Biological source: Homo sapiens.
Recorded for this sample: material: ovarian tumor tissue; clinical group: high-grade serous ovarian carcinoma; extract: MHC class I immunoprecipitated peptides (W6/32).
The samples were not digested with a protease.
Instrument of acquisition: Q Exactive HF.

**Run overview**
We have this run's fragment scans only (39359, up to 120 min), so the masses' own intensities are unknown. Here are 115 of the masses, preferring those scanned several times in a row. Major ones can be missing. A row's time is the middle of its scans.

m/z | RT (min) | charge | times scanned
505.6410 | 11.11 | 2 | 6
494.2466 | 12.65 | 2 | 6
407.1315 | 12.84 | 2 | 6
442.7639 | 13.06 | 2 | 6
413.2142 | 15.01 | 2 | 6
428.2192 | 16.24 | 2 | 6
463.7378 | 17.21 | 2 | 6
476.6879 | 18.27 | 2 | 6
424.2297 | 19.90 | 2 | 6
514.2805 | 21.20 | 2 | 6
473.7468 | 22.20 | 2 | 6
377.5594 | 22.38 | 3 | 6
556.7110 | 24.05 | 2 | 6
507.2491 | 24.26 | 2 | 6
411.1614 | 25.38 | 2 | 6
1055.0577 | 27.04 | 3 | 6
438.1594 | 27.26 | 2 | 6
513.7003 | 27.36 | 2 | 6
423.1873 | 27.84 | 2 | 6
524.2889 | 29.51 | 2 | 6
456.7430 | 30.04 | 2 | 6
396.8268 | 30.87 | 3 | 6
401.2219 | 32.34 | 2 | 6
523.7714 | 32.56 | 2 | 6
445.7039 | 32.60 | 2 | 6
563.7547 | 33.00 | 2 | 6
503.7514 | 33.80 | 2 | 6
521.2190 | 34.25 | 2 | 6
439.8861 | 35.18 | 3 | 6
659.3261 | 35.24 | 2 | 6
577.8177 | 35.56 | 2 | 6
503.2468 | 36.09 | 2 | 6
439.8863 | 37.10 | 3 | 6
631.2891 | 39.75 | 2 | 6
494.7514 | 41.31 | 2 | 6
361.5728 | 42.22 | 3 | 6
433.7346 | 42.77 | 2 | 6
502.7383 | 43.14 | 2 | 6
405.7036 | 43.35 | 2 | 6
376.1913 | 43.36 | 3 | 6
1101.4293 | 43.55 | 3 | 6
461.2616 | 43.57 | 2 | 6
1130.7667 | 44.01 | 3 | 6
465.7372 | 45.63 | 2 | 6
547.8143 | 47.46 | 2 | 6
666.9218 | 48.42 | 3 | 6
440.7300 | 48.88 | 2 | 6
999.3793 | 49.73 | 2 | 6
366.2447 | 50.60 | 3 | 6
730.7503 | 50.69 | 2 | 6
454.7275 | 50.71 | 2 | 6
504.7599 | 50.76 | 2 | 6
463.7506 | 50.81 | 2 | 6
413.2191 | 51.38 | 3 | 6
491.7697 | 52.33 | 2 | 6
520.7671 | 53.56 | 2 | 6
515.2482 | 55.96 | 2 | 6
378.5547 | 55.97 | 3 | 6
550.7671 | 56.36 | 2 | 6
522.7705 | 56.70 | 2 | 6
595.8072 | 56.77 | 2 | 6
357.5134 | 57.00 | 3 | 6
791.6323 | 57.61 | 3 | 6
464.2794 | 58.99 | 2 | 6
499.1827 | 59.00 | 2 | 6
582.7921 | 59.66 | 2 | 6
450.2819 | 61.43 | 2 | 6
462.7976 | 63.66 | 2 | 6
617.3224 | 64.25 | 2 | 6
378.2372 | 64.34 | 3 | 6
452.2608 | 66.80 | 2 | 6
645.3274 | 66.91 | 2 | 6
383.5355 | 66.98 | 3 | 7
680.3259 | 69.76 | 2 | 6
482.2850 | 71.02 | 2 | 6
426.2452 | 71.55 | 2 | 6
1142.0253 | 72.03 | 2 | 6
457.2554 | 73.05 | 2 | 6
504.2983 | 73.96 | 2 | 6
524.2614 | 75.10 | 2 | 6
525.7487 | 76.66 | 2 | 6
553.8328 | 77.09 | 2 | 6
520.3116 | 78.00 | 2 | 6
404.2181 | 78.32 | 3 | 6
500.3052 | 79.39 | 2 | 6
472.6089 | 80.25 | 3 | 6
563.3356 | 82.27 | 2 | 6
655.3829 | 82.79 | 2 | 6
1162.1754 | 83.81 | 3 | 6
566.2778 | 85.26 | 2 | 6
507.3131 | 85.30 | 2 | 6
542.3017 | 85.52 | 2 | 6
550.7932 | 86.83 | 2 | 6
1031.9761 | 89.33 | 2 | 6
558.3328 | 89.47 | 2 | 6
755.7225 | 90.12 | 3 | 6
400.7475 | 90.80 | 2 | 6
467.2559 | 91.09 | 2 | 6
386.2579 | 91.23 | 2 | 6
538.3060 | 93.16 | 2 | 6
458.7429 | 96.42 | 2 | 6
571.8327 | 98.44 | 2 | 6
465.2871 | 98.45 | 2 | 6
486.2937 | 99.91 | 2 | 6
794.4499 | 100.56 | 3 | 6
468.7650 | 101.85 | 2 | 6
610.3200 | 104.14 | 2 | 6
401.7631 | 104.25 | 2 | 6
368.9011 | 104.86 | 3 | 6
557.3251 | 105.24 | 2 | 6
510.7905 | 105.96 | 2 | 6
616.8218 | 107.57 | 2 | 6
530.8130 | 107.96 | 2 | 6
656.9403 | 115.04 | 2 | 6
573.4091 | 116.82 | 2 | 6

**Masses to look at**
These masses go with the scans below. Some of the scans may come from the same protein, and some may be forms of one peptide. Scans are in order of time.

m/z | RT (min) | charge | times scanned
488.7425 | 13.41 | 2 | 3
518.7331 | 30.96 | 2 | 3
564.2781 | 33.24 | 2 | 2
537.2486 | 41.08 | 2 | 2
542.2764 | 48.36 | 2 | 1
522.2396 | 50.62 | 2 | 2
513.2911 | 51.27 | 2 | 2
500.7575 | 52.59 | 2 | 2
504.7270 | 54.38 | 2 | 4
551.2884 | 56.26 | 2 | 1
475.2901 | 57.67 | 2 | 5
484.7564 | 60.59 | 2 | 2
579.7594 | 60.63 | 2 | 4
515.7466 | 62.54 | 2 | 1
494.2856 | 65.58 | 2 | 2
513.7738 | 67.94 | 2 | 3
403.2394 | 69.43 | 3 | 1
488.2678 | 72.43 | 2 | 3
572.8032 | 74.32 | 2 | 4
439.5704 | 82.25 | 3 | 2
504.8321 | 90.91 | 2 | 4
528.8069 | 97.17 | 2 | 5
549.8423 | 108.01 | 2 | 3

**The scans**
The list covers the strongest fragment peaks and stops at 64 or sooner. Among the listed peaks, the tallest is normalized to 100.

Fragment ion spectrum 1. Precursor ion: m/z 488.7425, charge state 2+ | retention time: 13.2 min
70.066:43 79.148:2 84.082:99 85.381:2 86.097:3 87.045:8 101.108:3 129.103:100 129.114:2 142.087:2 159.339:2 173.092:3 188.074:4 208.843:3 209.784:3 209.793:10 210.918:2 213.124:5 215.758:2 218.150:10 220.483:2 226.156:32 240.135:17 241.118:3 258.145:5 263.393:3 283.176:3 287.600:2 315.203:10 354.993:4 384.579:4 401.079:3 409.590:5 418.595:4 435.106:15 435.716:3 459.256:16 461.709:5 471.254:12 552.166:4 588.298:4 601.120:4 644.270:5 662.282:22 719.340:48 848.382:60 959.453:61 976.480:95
Leading candidate: KEMESGPKA
Estimated confidence: 0.99
Alternatives: n/a
From: Hematopoietic lineage cell-specific protein (HCLS1, P14317)
Annotated peaks: y2 = 218.15 | y3 = 315.20 | y5 = 459.26 | y6 = 588.30 | y7 = 719.34 | y8 = 848.38 | b2 = 258.15 | b6 = 662.28 | b2-H2O = 240.14 | b2-NH3 = 241.12 | b6-H2O = 644.27 | a1 = 101.11 | precursor = 976.48 | internal-GPK = 283.18 | imm. P = 70.07 | imm. K-NH3 = 84.08

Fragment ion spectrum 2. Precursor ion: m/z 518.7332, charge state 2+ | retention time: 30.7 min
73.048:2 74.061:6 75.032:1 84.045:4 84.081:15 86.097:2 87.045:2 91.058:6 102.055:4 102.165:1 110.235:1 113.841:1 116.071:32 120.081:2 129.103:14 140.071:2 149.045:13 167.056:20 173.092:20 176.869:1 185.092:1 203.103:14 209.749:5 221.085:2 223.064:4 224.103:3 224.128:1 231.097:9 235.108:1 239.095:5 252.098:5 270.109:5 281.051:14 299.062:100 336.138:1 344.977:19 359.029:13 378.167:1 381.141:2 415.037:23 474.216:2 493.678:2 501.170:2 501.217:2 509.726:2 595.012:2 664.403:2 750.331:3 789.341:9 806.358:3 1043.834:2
Leading candidate: TEKDFENGP
Estimated confidence: 0.99
Alternatives: n/a
From: Ribonuclease kappa (RNASEK, Q6P5S7)
Annotated peaks: y1 = 116.07 | y2 = 173.09 | y7 = 806.36 | b2 = 231.10 | b4 = 474.22 | b6 = 750.33 | y3-NH3 = 270.11 | y7-NH3 = 789.34 | a1 = 74.06 | a2 = 203.10 | precursor-H2O(2+) = 509.73 | imm. E-H2O = 84.05 | imm. K-NH3 = 84.08 | imm. E = 102.06 | imm. F = 120.08

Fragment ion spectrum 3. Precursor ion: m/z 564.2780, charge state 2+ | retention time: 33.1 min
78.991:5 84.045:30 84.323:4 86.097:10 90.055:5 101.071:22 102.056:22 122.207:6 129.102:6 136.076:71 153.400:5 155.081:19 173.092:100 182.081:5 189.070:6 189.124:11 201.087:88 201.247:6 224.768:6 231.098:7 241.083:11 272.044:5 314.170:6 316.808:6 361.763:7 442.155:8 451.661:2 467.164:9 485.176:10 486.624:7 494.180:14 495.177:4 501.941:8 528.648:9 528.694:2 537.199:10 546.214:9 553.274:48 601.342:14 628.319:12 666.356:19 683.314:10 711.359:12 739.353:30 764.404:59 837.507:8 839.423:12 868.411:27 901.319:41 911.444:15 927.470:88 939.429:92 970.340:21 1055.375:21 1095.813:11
Leading candidate: AEYYRQQVA
Estimated confidence: 0.99
Alternatives: n/a
From: Far upstream element-binding protein 3 (FUBP3, Q96I24)
Annotated peaks: y1 = 90.06 | y2 = 189.12 | y5 = 601.34 | y6 = 764.40 | y7 = 927.47 | b2 = 201.09 | b5 = 683.31 | b7 = 939.43 | a2 = 173.09 | a7 = 911.44 | imm. E-H2O = 84.05 | imm. Q = 101.07 | imm. E = 102.06 | imm. Y = 136.08

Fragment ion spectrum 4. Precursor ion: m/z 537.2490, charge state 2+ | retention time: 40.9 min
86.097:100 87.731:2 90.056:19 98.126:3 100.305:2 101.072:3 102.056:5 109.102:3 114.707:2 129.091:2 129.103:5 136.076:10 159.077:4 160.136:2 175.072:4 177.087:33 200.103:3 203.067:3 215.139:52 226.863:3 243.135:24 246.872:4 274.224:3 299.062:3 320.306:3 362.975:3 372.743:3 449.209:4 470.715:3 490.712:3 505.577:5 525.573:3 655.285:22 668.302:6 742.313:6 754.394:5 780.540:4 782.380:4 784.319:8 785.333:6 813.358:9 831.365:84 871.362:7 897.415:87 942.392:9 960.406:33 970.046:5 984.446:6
Leading candidate: LEYRGYDSA
Estimated confidence: 0.99
Alternatives: n/a
From: Glutamine--fructose-6-phosphate aminotransferase [isomerizing] 1 (GFPT1, Q06210) (or a close relative)
Annotated peaks: y1 = 90.06 | y2 = 177.09 | y6 = 668.30 | y7 = 831.37 | y8 = 960.41 | b2 = 243.14 | b6 = 782.38 | b7 = 897.42 | b7(2+) = 449.21 | b8 = 984.45 | y2-H2O = 159.08 | y7-H2O = 813.36 | y8-H2O = 942.39 | a2 = 215.14 | a6 = 754.39 | internal-DS-CO = 175.07 | internal-DS = 203.07 | imm. L/I = 86.10 | imm. E = 102.06 | imm. Y = 136.08

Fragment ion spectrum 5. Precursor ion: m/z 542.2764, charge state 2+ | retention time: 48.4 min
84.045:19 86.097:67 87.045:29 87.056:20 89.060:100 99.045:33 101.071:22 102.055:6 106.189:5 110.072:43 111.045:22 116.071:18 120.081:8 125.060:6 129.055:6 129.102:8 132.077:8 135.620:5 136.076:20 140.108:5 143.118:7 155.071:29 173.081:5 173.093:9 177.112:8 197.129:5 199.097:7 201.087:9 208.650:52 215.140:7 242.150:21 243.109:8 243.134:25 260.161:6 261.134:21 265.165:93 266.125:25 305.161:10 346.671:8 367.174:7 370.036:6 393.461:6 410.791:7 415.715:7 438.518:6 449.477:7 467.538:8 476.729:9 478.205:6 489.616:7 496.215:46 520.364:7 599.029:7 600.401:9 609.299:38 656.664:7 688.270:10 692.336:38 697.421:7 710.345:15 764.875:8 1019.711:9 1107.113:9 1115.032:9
Leading candidate: HQTELTNQL
Estimated confidence: 0.99
Alternatives: n/a
From: Serine/threonine-protein kinase TAO1 (TAOK1, Q7L7X3)
Annotated peaks: y2 = 260.16 | b2 = 266.13 | b3 = 367.17 | b4 = 496.22 | b5 = 609.30 | b6 = 710.35 | b8(2+) = 476.73 | y2-H2O = 242.15 | y2-NH3 = 243.13 | b4-H2O = 478.21 | b6-H2O = 692.34 | b6-H2O(2+) = 346.67 | imm. E-H2O = 84.05 | imm. L/I = 86.10 | imm. N = 87.06 | imm. Q = 101.07 | imm. E = 102.06 | imm. H = 110.07

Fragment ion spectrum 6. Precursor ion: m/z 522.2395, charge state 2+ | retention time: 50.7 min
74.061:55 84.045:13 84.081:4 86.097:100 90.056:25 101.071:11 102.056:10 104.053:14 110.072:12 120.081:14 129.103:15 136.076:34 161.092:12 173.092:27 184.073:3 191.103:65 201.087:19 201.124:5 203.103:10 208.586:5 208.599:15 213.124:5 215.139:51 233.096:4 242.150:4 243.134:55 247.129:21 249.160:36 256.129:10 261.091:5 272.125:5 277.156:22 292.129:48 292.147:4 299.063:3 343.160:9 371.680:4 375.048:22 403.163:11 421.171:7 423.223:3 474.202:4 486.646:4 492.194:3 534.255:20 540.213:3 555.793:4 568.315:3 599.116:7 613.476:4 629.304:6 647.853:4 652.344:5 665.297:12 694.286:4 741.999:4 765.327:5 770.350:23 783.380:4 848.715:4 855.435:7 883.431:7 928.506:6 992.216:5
Leading candidate: LEYQMSTTA
Estimated confidence: 0.99
Alternatives: n/a
From: Junction plakoglobin (JUP, P14923)
Annotated peaks: y1 = 90.06 | y2 = 191.10 | y3 = 292.15 | b2 = 243.13 | b4 = 534.26 | b5 = 665.30 | y2-H2O = 173.09 | a2 = 215.14 | internal-TT = 203.10 | internal-YQ = 292.13 | internal-EYQ-H2O = 403.16 | internal-EYQ = 421.17 | imm. T = 74.06 | imm. E-H2O = 84.05 | imm. L/I = 86.10 | imm. Q = 101.07 | imm. E = 102.06 | imm. M = 104.05 | imm. Y = 136.08

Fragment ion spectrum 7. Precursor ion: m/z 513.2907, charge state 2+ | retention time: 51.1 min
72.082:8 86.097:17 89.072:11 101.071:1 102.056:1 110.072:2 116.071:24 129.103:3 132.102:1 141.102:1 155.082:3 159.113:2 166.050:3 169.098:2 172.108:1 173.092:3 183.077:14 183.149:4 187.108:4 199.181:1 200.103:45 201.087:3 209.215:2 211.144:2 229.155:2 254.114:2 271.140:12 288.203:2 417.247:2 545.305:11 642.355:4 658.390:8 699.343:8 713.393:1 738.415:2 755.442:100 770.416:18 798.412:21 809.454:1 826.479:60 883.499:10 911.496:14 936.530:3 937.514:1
Leading candidate: AQAPIQERL
Estimated confidence: 0.99
Alternatives: n/a
From: Ladinin-1 (LAD1, O00515)
Annotated peaks: y1 = 132.10 | y2 = 288.20 | y3 = 417.25 | y4 = 545.31 | y5 = 658.39 | y6 = 755.44 | y7 = 826.48 | b2 = 200.10 | b3 = 271.14 | y6-NH3 = 738.42 | y7-NH3 = 809.45 | y8-H2O = 936.53 | y8-NH3 = 937.51 | b2-NH3 = 183.08 | b3-NH3 = 254.11 | a2 = 172.11 | internal-AP-CO = 141.10 | internal-AP = 169.10 | internal-PI-CO = 183.15 | internal-PI = 211.14 | imm. L/I = 86.10 | imm. Q = 101.07 | imm. E = 102.06

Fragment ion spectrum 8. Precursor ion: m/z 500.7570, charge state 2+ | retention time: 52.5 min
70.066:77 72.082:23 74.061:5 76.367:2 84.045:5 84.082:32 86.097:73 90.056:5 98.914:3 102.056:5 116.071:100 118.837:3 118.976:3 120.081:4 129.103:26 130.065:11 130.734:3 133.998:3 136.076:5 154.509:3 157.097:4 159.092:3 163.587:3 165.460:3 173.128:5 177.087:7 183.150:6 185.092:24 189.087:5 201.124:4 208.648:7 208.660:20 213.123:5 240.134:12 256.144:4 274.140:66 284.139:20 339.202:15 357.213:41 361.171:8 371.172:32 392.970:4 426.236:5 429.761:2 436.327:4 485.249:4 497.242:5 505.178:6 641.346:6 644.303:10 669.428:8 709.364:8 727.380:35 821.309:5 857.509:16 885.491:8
Leading candidate: KEVPWSPSA
Estimated confidence: 0.99
Alternatives: n/a
From: Protein PRRC2B (PRRC2B, Q5JSZ5)
Annotated peaks: y1 = 90.06 | y2 = 177.09 | y3 = 274.14 | y4 = 361.17 | y6 = 644.30 | b3 = 357.21 | b6 = 727.38 | b2-H2O = 240.13 | b3-H2O = 339.20 | b6-H2O = 709.36 | internal-PWS = 371.17 | imm. P = 70.07 | imm. V = 72.08 | imm. E-H2O = 84.05 | imm. K-NH3 = 84.08 | imm. E = 102.06 | imm. W = 159.09

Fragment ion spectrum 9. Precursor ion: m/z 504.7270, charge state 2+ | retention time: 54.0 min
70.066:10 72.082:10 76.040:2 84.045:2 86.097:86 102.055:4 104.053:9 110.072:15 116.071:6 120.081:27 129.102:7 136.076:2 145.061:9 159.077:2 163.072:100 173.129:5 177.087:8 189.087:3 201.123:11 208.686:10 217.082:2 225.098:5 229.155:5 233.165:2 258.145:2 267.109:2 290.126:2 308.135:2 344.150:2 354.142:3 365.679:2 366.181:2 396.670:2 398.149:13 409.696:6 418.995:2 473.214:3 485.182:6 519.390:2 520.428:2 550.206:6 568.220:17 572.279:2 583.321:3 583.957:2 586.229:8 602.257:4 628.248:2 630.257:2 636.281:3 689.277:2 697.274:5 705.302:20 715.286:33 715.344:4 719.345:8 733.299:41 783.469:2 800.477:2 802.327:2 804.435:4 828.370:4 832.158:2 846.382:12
Leading candidate: MEHSTFLSG
Estimated confidence: 0.99
Alternatives: n/a
From: T-cell surface glycoprotein CD3 delta chain (CD3D, P04234)
Annotated peaks: y1 = 76.04 | y2 = 163.07 | b3 = 398.15 | b4 = 485.18 | b5 = 586.23 | b6 = 733.30 | b7 = 846.38 | y2-H2O = 145.06 | y3-H2O = 258.15 | y7-H2O(2+) = 365.68 | b5-H2O = 568.22 | b6-H2O = 715.29 | b7-H2O = 828.37 | a6 = 705.30 | internal-LS-CO = 173.13 | internal-ST = 189.09 | internal-LS = 201.12 | internal-HS = 225.10 | internal-EH = 267.11 | internal-EHS = 354.14 | internal-HSTF = 473.21 | imm. E-H2O = 84.05 | imm. L/I = 86.10 | imm. E = 102.06 | imm. M = 104.05 | imm. H = 110.07 | imm. F = 120.08

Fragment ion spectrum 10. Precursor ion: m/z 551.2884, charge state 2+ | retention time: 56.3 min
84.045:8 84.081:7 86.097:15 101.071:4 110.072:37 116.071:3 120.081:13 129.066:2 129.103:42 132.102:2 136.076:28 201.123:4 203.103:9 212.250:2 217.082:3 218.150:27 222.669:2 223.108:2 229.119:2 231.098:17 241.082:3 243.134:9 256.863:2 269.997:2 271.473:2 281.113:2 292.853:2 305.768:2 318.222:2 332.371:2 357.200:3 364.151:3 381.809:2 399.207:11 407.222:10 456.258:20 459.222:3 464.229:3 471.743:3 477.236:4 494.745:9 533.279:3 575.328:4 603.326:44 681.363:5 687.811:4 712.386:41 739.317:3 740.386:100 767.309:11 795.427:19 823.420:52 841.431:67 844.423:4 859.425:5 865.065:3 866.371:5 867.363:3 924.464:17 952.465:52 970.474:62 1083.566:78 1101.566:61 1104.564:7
Leading candidate: RVAEFHTEL
Estimated confidence: 0.85
Alternatives: n/a
Annotated peaks: y1 = 132.10 | b4 = 456.26 | b5 = 603.33 | b6 = 740.39 | b7 = 841.43 | b8 = 970.47 | y2-H2O = 243.13 | y8-H2O(2+) = 464.23 | b7-H2O = 823.42 | b8-H2O = 952.47 | a5 = 575.33 | a6 = 712.39 | precursor = 1101.57 | internal-TE-CO = 203.10 | internal-TE = 231.10 | imm. E-H2O = 84.05 | imm. L/I = 86.10 | imm. H = 110.07 | imm. F = 120.08

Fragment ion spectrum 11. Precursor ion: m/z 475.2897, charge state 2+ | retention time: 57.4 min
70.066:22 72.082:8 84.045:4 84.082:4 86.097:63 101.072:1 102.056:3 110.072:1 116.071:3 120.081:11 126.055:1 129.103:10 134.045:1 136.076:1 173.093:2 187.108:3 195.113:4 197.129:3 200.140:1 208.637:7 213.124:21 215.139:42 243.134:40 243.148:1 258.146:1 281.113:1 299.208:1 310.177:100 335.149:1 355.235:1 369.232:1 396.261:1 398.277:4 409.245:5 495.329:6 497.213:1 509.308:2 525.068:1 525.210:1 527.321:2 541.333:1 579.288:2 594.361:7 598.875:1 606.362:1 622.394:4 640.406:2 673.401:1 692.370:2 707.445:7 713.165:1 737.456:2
Leading candidate: IEIGKVPPP
Estimated confidence: 0.99
Alternatives: n/a
From: Apoptosis-stimulating of p53 protein 1 (PPP1R13B, Q96KQ4)
Annotated peaks: y1 = 116.07 | y2 = 213.12 | y3 = 310.18 | y4 = 409.25 | y6 = 594.36 | y7 = 707.45 | b2 = 243.13 | b5 = 541.33 | b6 = 640.41 | b7 = 737.46 | b7(2+) = 369.23 | y2-H2O = 195.11 | b6-H2O = 622.39 | a2 = 215.14 | internal-VP = 197.13 | internal-IGK = 299.21 | internal-IGKV = 398.28 | imm. P = 70.07 | imm. V = 72.08 | imm. E-H2O = 84.05 | imm. K-NH3 = 84.08 | imm. L/I = 86.10 | imm. E = 102.06

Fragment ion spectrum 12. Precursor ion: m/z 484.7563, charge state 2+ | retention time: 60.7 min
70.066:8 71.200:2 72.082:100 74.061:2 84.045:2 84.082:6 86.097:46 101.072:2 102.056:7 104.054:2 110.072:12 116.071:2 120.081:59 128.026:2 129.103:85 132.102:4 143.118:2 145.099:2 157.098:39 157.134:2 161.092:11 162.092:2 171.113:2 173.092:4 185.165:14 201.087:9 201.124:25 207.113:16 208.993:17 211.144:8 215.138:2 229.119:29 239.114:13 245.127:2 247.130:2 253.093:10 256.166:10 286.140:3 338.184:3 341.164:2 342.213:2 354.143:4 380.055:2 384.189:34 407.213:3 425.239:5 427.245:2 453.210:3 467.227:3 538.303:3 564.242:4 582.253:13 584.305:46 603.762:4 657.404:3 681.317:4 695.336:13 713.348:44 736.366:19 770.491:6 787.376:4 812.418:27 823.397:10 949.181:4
Leading candidate: GVVEVTHDL
Estimated confidence: 0.99
Alternatives: n/a
From: Serpin H1 (SERPINH1, P50454)
Annotated peaks: y1 = 132.10 | y2 = 247.13 | y3 = 384.19 | y5 = 584.31 | y6 = 713.35 | y7 = 812.42 | b2 = 157.10 | b3 = 256.17 | y2-H2O = 229.12 | y4-H2O = 467.23 | y6-H2O = 695.34 | a2 = 129.10 | internal-VT = 201.12 | internal-TH = 239.11 | internal-HD = 253.09 | internal-VTH = 338.18 | internal-THD = 354.14 | internal-VTHD = 453.21 | imm. V = 72.08 | imm. T = 74.06 | imm. E-H2O = 84.05 | imm. L/I = 86.10 | imm. E = 102.06 | imm. H = 110.07

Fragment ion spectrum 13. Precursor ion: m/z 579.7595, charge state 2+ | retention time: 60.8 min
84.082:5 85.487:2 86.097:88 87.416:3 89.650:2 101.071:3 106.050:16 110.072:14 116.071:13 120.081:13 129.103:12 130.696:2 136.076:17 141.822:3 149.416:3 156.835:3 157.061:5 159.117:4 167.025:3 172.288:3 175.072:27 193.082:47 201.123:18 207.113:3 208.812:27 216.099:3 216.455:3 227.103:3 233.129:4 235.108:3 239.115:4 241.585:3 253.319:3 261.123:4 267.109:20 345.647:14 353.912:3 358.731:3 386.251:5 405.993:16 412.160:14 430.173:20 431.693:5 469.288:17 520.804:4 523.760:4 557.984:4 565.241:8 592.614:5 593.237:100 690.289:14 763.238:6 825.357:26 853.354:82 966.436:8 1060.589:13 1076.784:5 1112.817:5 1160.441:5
Leading candidate: HEYYPYLSS
Estimated confidence: 0.99
Alternatives: n/a
From: Transcription factor PU.1 (SPI1, P17947)
Annotated peaks: y1 = 106.05 | y2 = 193.08 | b2 = 267.11 | b3 = 430.17 | b4 = 593.24 | b5 = 690.29 | b5(2+) = 345.65 | b6 = 853.35 | b7 = 966.44 | y2-H2O = 175.07 | b3-H2O = 412.16 | a2 = 239.12 | a4 = 565.24 | a6 = 825.36 | internal-LS = 201.12 | internal-YP-CO = 233.13 | internal-YP = 261.12 | imm. L/I = 86.10 | imm. H = 110.07 | imm. Y = 136.08

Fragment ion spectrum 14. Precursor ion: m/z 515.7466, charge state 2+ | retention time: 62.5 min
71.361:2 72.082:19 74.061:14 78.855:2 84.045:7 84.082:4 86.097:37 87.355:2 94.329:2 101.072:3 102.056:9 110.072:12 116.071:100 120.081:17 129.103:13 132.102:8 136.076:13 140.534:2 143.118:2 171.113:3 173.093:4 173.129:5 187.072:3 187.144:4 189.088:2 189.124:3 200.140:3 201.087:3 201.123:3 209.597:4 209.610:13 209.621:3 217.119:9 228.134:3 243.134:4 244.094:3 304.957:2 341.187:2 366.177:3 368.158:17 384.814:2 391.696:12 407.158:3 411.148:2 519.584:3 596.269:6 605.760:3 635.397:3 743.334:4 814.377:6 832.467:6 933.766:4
Leading candidate: TEHIDFATP
Estimated confidence: 0.99
Alternatives: n/a
From: Tetratricopeptide repeat protein 17 (TTC17, Q96AE7)
Annotated peaks: y1 = 116.07 | y2 = 217.12 | b3 = 368.16 | b5 = 596.27 | b6 = 743.33 | b7 = 814.38 | y7-H2O(2+) = 391.70 | a1 = 74.06 | internal-AT = 173.09 | internal-HID = 366.18 | imm. E-H2O = 84.05 | imm. L/I = 86.10 | imm. E = 102.06 | imm. H = 110.07 | imm. F = 120.08

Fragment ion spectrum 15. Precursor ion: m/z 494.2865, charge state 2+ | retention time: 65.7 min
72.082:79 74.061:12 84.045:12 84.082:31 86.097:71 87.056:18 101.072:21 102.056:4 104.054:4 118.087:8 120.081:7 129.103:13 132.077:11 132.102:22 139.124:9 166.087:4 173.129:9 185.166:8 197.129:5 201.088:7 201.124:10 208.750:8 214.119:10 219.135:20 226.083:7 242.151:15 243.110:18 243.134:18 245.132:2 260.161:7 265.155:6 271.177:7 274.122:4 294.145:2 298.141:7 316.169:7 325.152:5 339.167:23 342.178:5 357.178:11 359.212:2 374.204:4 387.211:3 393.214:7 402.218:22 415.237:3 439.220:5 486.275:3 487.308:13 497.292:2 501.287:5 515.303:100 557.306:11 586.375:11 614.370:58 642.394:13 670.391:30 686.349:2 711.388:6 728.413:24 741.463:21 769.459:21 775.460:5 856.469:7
Leading candidate: KAAMIVNQL
Estimated confidence: 0.99
Alternatives: n/a
From: Junction plakoglobin (JUP, P14923)
Annotated peaks: y1 = 132.10 | y2 = 260.16 | y3 = 374.20 | b3 = 271.18 | b4 = 402.22 | b5 = 515.30 | b6 = 614.37 | b7 = 728.41 | b8 = 856.47 | y2-H2O = 242.15 | y2-NH3 = 243.13 | y3-NH3 = 357.18 | b5-H2O = 497.29 | b7-NH3 = 711.39 | a5 = 487.31 | a6 = 586.38 | internal-VN = 214.12 | internal-NQ = 243.11 | internal-MI = 245.13 | internal-AAM = 274.12 | internal-AMI = 316.17 | internal-VNQ = 342.18 | internal-AMIV = 415.24 | imm. V = 72.08 | imm. Q-NH3 = 84.05 | imm. K-NH3 = 84.08 | imm. L/I = 86.10 | imm. N = 87.06 | imm. Q = 101.07 | imm. M = 104.05

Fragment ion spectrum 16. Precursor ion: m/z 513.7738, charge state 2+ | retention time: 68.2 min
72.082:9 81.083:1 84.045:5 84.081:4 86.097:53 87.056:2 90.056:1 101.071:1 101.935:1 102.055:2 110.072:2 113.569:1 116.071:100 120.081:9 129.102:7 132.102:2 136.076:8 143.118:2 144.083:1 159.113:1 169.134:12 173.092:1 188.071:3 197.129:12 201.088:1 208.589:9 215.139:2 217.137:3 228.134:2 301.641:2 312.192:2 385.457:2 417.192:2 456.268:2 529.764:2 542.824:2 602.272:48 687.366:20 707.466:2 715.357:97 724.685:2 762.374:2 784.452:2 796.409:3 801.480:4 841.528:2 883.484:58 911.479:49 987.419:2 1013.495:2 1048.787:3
Leading candidate: REMANLPVP
Estimated confidence: 0.99
Alternatives: n/a
From: Mitochondrial inner membrane protein OXA1L (OXA1L, Q15070)
Annotated peaks: y1 = 116.07 | y2 = 215.14 | y3 = 312.19 | b3 = 417.19 | b5 = 602.27 | b5(2+) = 301.64 | b6 = 715.36 | b8 = 911.48 | y2-H2O = 197.13 | a6 = 687.37 | a8 = 883.48 | internal-NL = 228.13 | imm. V = 72.08 | imm. E-H2O = 84.05 | imm. L/I = 86.10 | imm. N = 87.06 | imm. E = 102.06

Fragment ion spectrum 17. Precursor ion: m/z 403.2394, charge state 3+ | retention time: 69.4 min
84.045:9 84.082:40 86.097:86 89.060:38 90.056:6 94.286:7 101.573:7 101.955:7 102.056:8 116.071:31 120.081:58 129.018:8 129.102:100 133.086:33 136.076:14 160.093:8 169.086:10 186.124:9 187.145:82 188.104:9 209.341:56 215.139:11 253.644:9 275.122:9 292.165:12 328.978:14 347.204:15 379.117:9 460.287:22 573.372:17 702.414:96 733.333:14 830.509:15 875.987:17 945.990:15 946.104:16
Leading candidate: TLYKEILTRA
Estimated confidence: 0.99
Alternatives: n/a
From: Kinesin light chain 1 (KLC1, Q07866) (or a close relative)
Annotated peaks: y1 = 90.06 | y3 = 347.20 | y4 = 460.29 | y5 = 573.37 | y6 = 702.41 | y7 = 830.51 | b2 = 215.14 | a2 = 187.15 | imm. E-H2O = 84.05 | imm. K-NH3 = 84.08 | imm. L/I = 86.10 | imm. E = 102.06 | imm. Y = 136.08

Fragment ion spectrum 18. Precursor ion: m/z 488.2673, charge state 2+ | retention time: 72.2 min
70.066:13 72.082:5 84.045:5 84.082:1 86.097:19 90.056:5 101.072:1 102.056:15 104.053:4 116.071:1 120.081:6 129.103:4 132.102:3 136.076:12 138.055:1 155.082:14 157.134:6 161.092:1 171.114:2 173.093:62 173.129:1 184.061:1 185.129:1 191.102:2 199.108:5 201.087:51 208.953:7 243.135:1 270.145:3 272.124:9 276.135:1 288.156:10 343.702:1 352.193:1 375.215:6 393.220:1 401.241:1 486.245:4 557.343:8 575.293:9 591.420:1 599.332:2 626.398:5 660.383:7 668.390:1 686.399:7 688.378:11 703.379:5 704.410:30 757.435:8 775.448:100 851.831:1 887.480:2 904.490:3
Leading candidate: AEAFRLPTA
Estimated confidence: 0.99
Alternatives: n/a
From: PDZ domain-containing protein GIPC1 (GIPC1, O14908)
Annotated peaks: y1 = 90.06 | y2 = 191.10 | y3 = 288.16 | y4 = 401.24 | y5 = 557.34 | y6 = 704.41 | y7 = 775.45 | y8 = 904.49 | b2 = 201.09 | b3 = 272.12 | b5 = 575.29 | b6 = 688.38 | b7(2+) = 393.22 | y3-H2O = 270.15 | y6-H2O = 686.40 | y6-H2O(2+) = 343.70 | y7-H2O = 757.44 | a2 = 173.09 | a6 = 660.38 | internal-PT-CO = 171.11 | internal-PT = 199.11 | internal-AFR = 375.22 | imm. P = 70.07 | imm. E-H2O = 84.05 | imm. L/I = 86.10 | imm. E = 102.06 | imm. F = 120.08

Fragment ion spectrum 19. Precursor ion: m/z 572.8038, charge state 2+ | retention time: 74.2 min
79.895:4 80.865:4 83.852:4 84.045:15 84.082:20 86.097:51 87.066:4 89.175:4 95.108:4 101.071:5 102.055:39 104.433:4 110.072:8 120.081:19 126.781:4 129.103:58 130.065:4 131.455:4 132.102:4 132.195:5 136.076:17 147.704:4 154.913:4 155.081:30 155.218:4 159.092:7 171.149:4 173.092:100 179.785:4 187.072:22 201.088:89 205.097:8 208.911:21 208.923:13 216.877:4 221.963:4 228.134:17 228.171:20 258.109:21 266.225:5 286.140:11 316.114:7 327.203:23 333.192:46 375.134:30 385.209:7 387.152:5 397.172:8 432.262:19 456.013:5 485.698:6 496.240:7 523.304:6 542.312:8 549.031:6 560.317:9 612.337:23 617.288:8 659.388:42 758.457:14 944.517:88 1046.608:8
Leading candidate: AEGEVVQVKW
Estimated confidence: 0.99
Alternatives: n/a
From: Lysine-specific demethylase 4C (KDM4C, Q9H3R0)
Annotated peaks: y1 = 205.10 | y2 = 333.19 | y3 = 432.26 | y4 = 560.32 | y5 = 659.39 | y6 = 758.46 | y8 = 944.52 | b2 = 201.09 | b3 = 258.11 | b4 = 387.15 | y4-H2O = 542.31 | a2 = 173.09 | internal-EG = 187.07 | internal-VQ = 228.13 | internal-VK = 228.17 | internal-GEV = 286.14 | internal-EGE = 316.11 | internal-VVQ = 327.20 | internal-GEVV = 385.21 | imm. E-H2O = 84.05 | imm. K-NH3 = 84.08 | imm. Q = 101.07 | imm. E = 102.06 | imm. W = 159.09

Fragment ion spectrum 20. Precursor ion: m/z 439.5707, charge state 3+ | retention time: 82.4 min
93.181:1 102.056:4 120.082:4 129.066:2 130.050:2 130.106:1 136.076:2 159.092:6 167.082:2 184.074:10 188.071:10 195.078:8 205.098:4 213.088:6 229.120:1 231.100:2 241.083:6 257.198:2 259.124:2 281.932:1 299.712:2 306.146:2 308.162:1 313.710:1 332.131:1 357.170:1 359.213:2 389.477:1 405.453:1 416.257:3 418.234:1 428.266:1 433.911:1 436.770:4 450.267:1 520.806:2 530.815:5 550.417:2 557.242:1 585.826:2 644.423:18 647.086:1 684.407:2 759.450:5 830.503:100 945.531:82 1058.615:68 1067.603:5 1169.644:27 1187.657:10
Leading candidate: EELDLRRVTW
Estimated confidence: 0.99
Alternatives: n/a
From: Integrin beta-4 (ITGB4, P16144)
Annotated peaks: y1 = 205.10 | y2 = 306.15 | y5(2+) = 359.21 | y6 = 830.50 | y7 = 945.53 | y8 = 1058.62 | y9 = 1187.66 | y8-H2O(2+) = 520.81 | y9-H2O = 1169.64 | b2-H2O = 241.08 | a1 = 102.06 | a2 = 231.10 | internal-LD = 229.12 | imm. W = 159.09

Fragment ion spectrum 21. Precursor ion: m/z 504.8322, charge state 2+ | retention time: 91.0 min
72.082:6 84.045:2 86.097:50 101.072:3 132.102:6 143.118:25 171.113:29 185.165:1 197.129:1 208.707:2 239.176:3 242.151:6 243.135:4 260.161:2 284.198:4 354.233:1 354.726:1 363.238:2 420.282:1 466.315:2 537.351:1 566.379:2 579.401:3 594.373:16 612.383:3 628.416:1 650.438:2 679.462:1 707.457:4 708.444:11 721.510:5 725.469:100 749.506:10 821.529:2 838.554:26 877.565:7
Leading candidate: AVIPRLVQL
Estimated confidence: 0.98
Alternatives: n/a
From: Junction plakoglobin (JUP, P14923)
Annotated peaks: y1 = 132.10 | y2 = 260.16 | y5 = 628.42 | y6 = 725.47 | y6(2+) = 363.24 | y7 = 838.55 | b2 = 171.11 | b3 = 284.20 | b5 = 537.35 | b6 = 650.44 | b7 = 749.51 | b8 = 877.57 | y2-H2O = 242.15 | y2-NH3 = 243.14 | y6-NH3 = 708.44 | y6-NH3(2+) = 354.73 | y7-NH3 = 821.53 | a2 = 143.12 | a7 = 721.51 | internal-VIPR = 466.32 | internal-PRLVQ = 594.37 | imm. V = 72.08 | imm. Q-NH3 = 84.05 | imm. L/I = 86.10 | imm. Q = 101.07

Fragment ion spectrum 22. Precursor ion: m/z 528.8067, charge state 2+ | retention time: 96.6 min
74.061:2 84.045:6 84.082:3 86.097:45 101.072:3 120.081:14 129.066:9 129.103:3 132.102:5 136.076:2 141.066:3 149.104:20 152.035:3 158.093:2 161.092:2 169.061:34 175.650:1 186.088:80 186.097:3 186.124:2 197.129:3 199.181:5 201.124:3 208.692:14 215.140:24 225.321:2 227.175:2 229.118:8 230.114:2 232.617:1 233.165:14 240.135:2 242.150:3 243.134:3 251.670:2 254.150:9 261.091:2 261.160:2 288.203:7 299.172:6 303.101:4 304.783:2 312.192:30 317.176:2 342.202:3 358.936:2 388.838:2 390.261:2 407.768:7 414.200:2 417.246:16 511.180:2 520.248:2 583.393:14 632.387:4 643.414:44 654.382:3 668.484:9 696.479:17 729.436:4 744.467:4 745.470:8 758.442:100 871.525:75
Leading candidate: GQIDLLERL
Estimated confidence: 0.99
Alternatives: n/a
From: Adenomatous polyposis coli protein (APC, P25054)
Annotated peaks: y1 = 132.10 | y2 = 288.20 | y3 = 417.25 | y5 = 643.41 | y6 = 758.44 | y7 = 871.53 | b2 = 186.09 | b3 = 299.17 | b4 = 414.20 | b2-NH3 = 169.06 | a2 = 158.09 | internal-LL-CO = 199.18 | internal-ID-CO = 201.12 | internal-LE-CO = 215.14 | internal-LL = 227.18 | internal-ID = 229.12 | internal-QI = 242.15 | internal-LE = 243.13 | internal-IDL = 342.20 | imm. E-H2O = 84.05 | imm. L/I = 86.10 | imm. Q = 101.07

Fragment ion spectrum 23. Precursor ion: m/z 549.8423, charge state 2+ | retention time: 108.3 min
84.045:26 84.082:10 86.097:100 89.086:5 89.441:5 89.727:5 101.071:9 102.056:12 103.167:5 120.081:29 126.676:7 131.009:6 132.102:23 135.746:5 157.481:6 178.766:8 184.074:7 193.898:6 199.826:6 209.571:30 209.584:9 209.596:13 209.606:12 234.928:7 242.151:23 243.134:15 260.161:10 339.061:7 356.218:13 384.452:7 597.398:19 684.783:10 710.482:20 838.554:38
Leading candidate: KLIEILEQL
Estimated confidence: 0.85
Alternatives: n/a
From: Dehydrogenase/reductase SDR family member 12 (DHRS12, A0PJE2)
Annotated peaks: y1 = 132.10 | y2 = 260.16 | b5 = 597.40 | b6 = 710.48 | y2-H2O = 242.15 | y2-NH3 = 243.13 | internal-LIE = 356.22 | imm. E-H2O = 84.05 | imm. K-NH3 = 84.08 | imm. L/I = 86.10 | imm. Q = 101.07 | imm. E = 102.06

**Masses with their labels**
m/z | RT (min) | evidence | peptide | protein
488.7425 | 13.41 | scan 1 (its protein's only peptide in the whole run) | KEMESGPKA | HCLS1 (rests on one peptide)
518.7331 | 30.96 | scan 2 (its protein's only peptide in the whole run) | TEKDFENGP | RNASEK (rests on one peptide)
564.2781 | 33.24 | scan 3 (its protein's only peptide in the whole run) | AEYYRQQVA | FUBP3 (rests on one peptide)
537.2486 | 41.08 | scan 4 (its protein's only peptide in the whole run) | LEYRGYDSA | GFPT1 (or a close relative) (rests on one peptide)
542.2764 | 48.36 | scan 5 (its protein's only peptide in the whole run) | HQTELTNQL | TAOK1 (rests on one peptide)
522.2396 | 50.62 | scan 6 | LEYQMSTTA | JUP
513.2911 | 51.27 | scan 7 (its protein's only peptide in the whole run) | AQAPIQERL | LAD1 (rests on one peptide)
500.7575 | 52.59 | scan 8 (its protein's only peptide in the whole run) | KEVPWSPSA | PRRC2B (rests on one peptide)
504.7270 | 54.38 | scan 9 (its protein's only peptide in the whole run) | MEHSTFLSG | CD3D (rests on one peptide)
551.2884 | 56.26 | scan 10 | RVAEFHTEL | -
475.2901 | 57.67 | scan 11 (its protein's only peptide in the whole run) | IEIGKVPPP | PPP1R13B (rests on one peptide)
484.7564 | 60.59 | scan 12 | GVVEVTHDL | SERPINH1
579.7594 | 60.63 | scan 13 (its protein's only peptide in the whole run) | HEYYPYLSS | SPI1 (rests on one peptide)
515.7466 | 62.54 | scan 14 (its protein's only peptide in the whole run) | TEHIDFATP | TTC17 (rests on one peptide)
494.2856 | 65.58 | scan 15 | KAAMIVNQL | JUP
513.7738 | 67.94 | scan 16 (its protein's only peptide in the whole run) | REMANLPVP | OXA1L (rests on one peptide)
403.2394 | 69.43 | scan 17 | TLYKEILTRA | KLC1 (or a close relative)
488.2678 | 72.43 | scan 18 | AEAFRLPTA | GIPC1
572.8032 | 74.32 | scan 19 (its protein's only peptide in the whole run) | AEGEVVQVKW | KDM4C (rests on one peptide)
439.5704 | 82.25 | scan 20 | EELDLRRVTW | ITGB4
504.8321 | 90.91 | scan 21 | AVIPRLVQL | JUP
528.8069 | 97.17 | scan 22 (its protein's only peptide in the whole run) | GQIDLLERL | APC (rests on one peptide)
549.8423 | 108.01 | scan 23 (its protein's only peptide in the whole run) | KLIEILEQL | DHRS12 (rests on one peptide)

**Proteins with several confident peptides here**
- Scans 6, 15 and 21: 3 peptides of Junction plakoglobin (JUP, P14923). These scans cover residues 72-80, 161-169 and 522-530 of its 745 residues.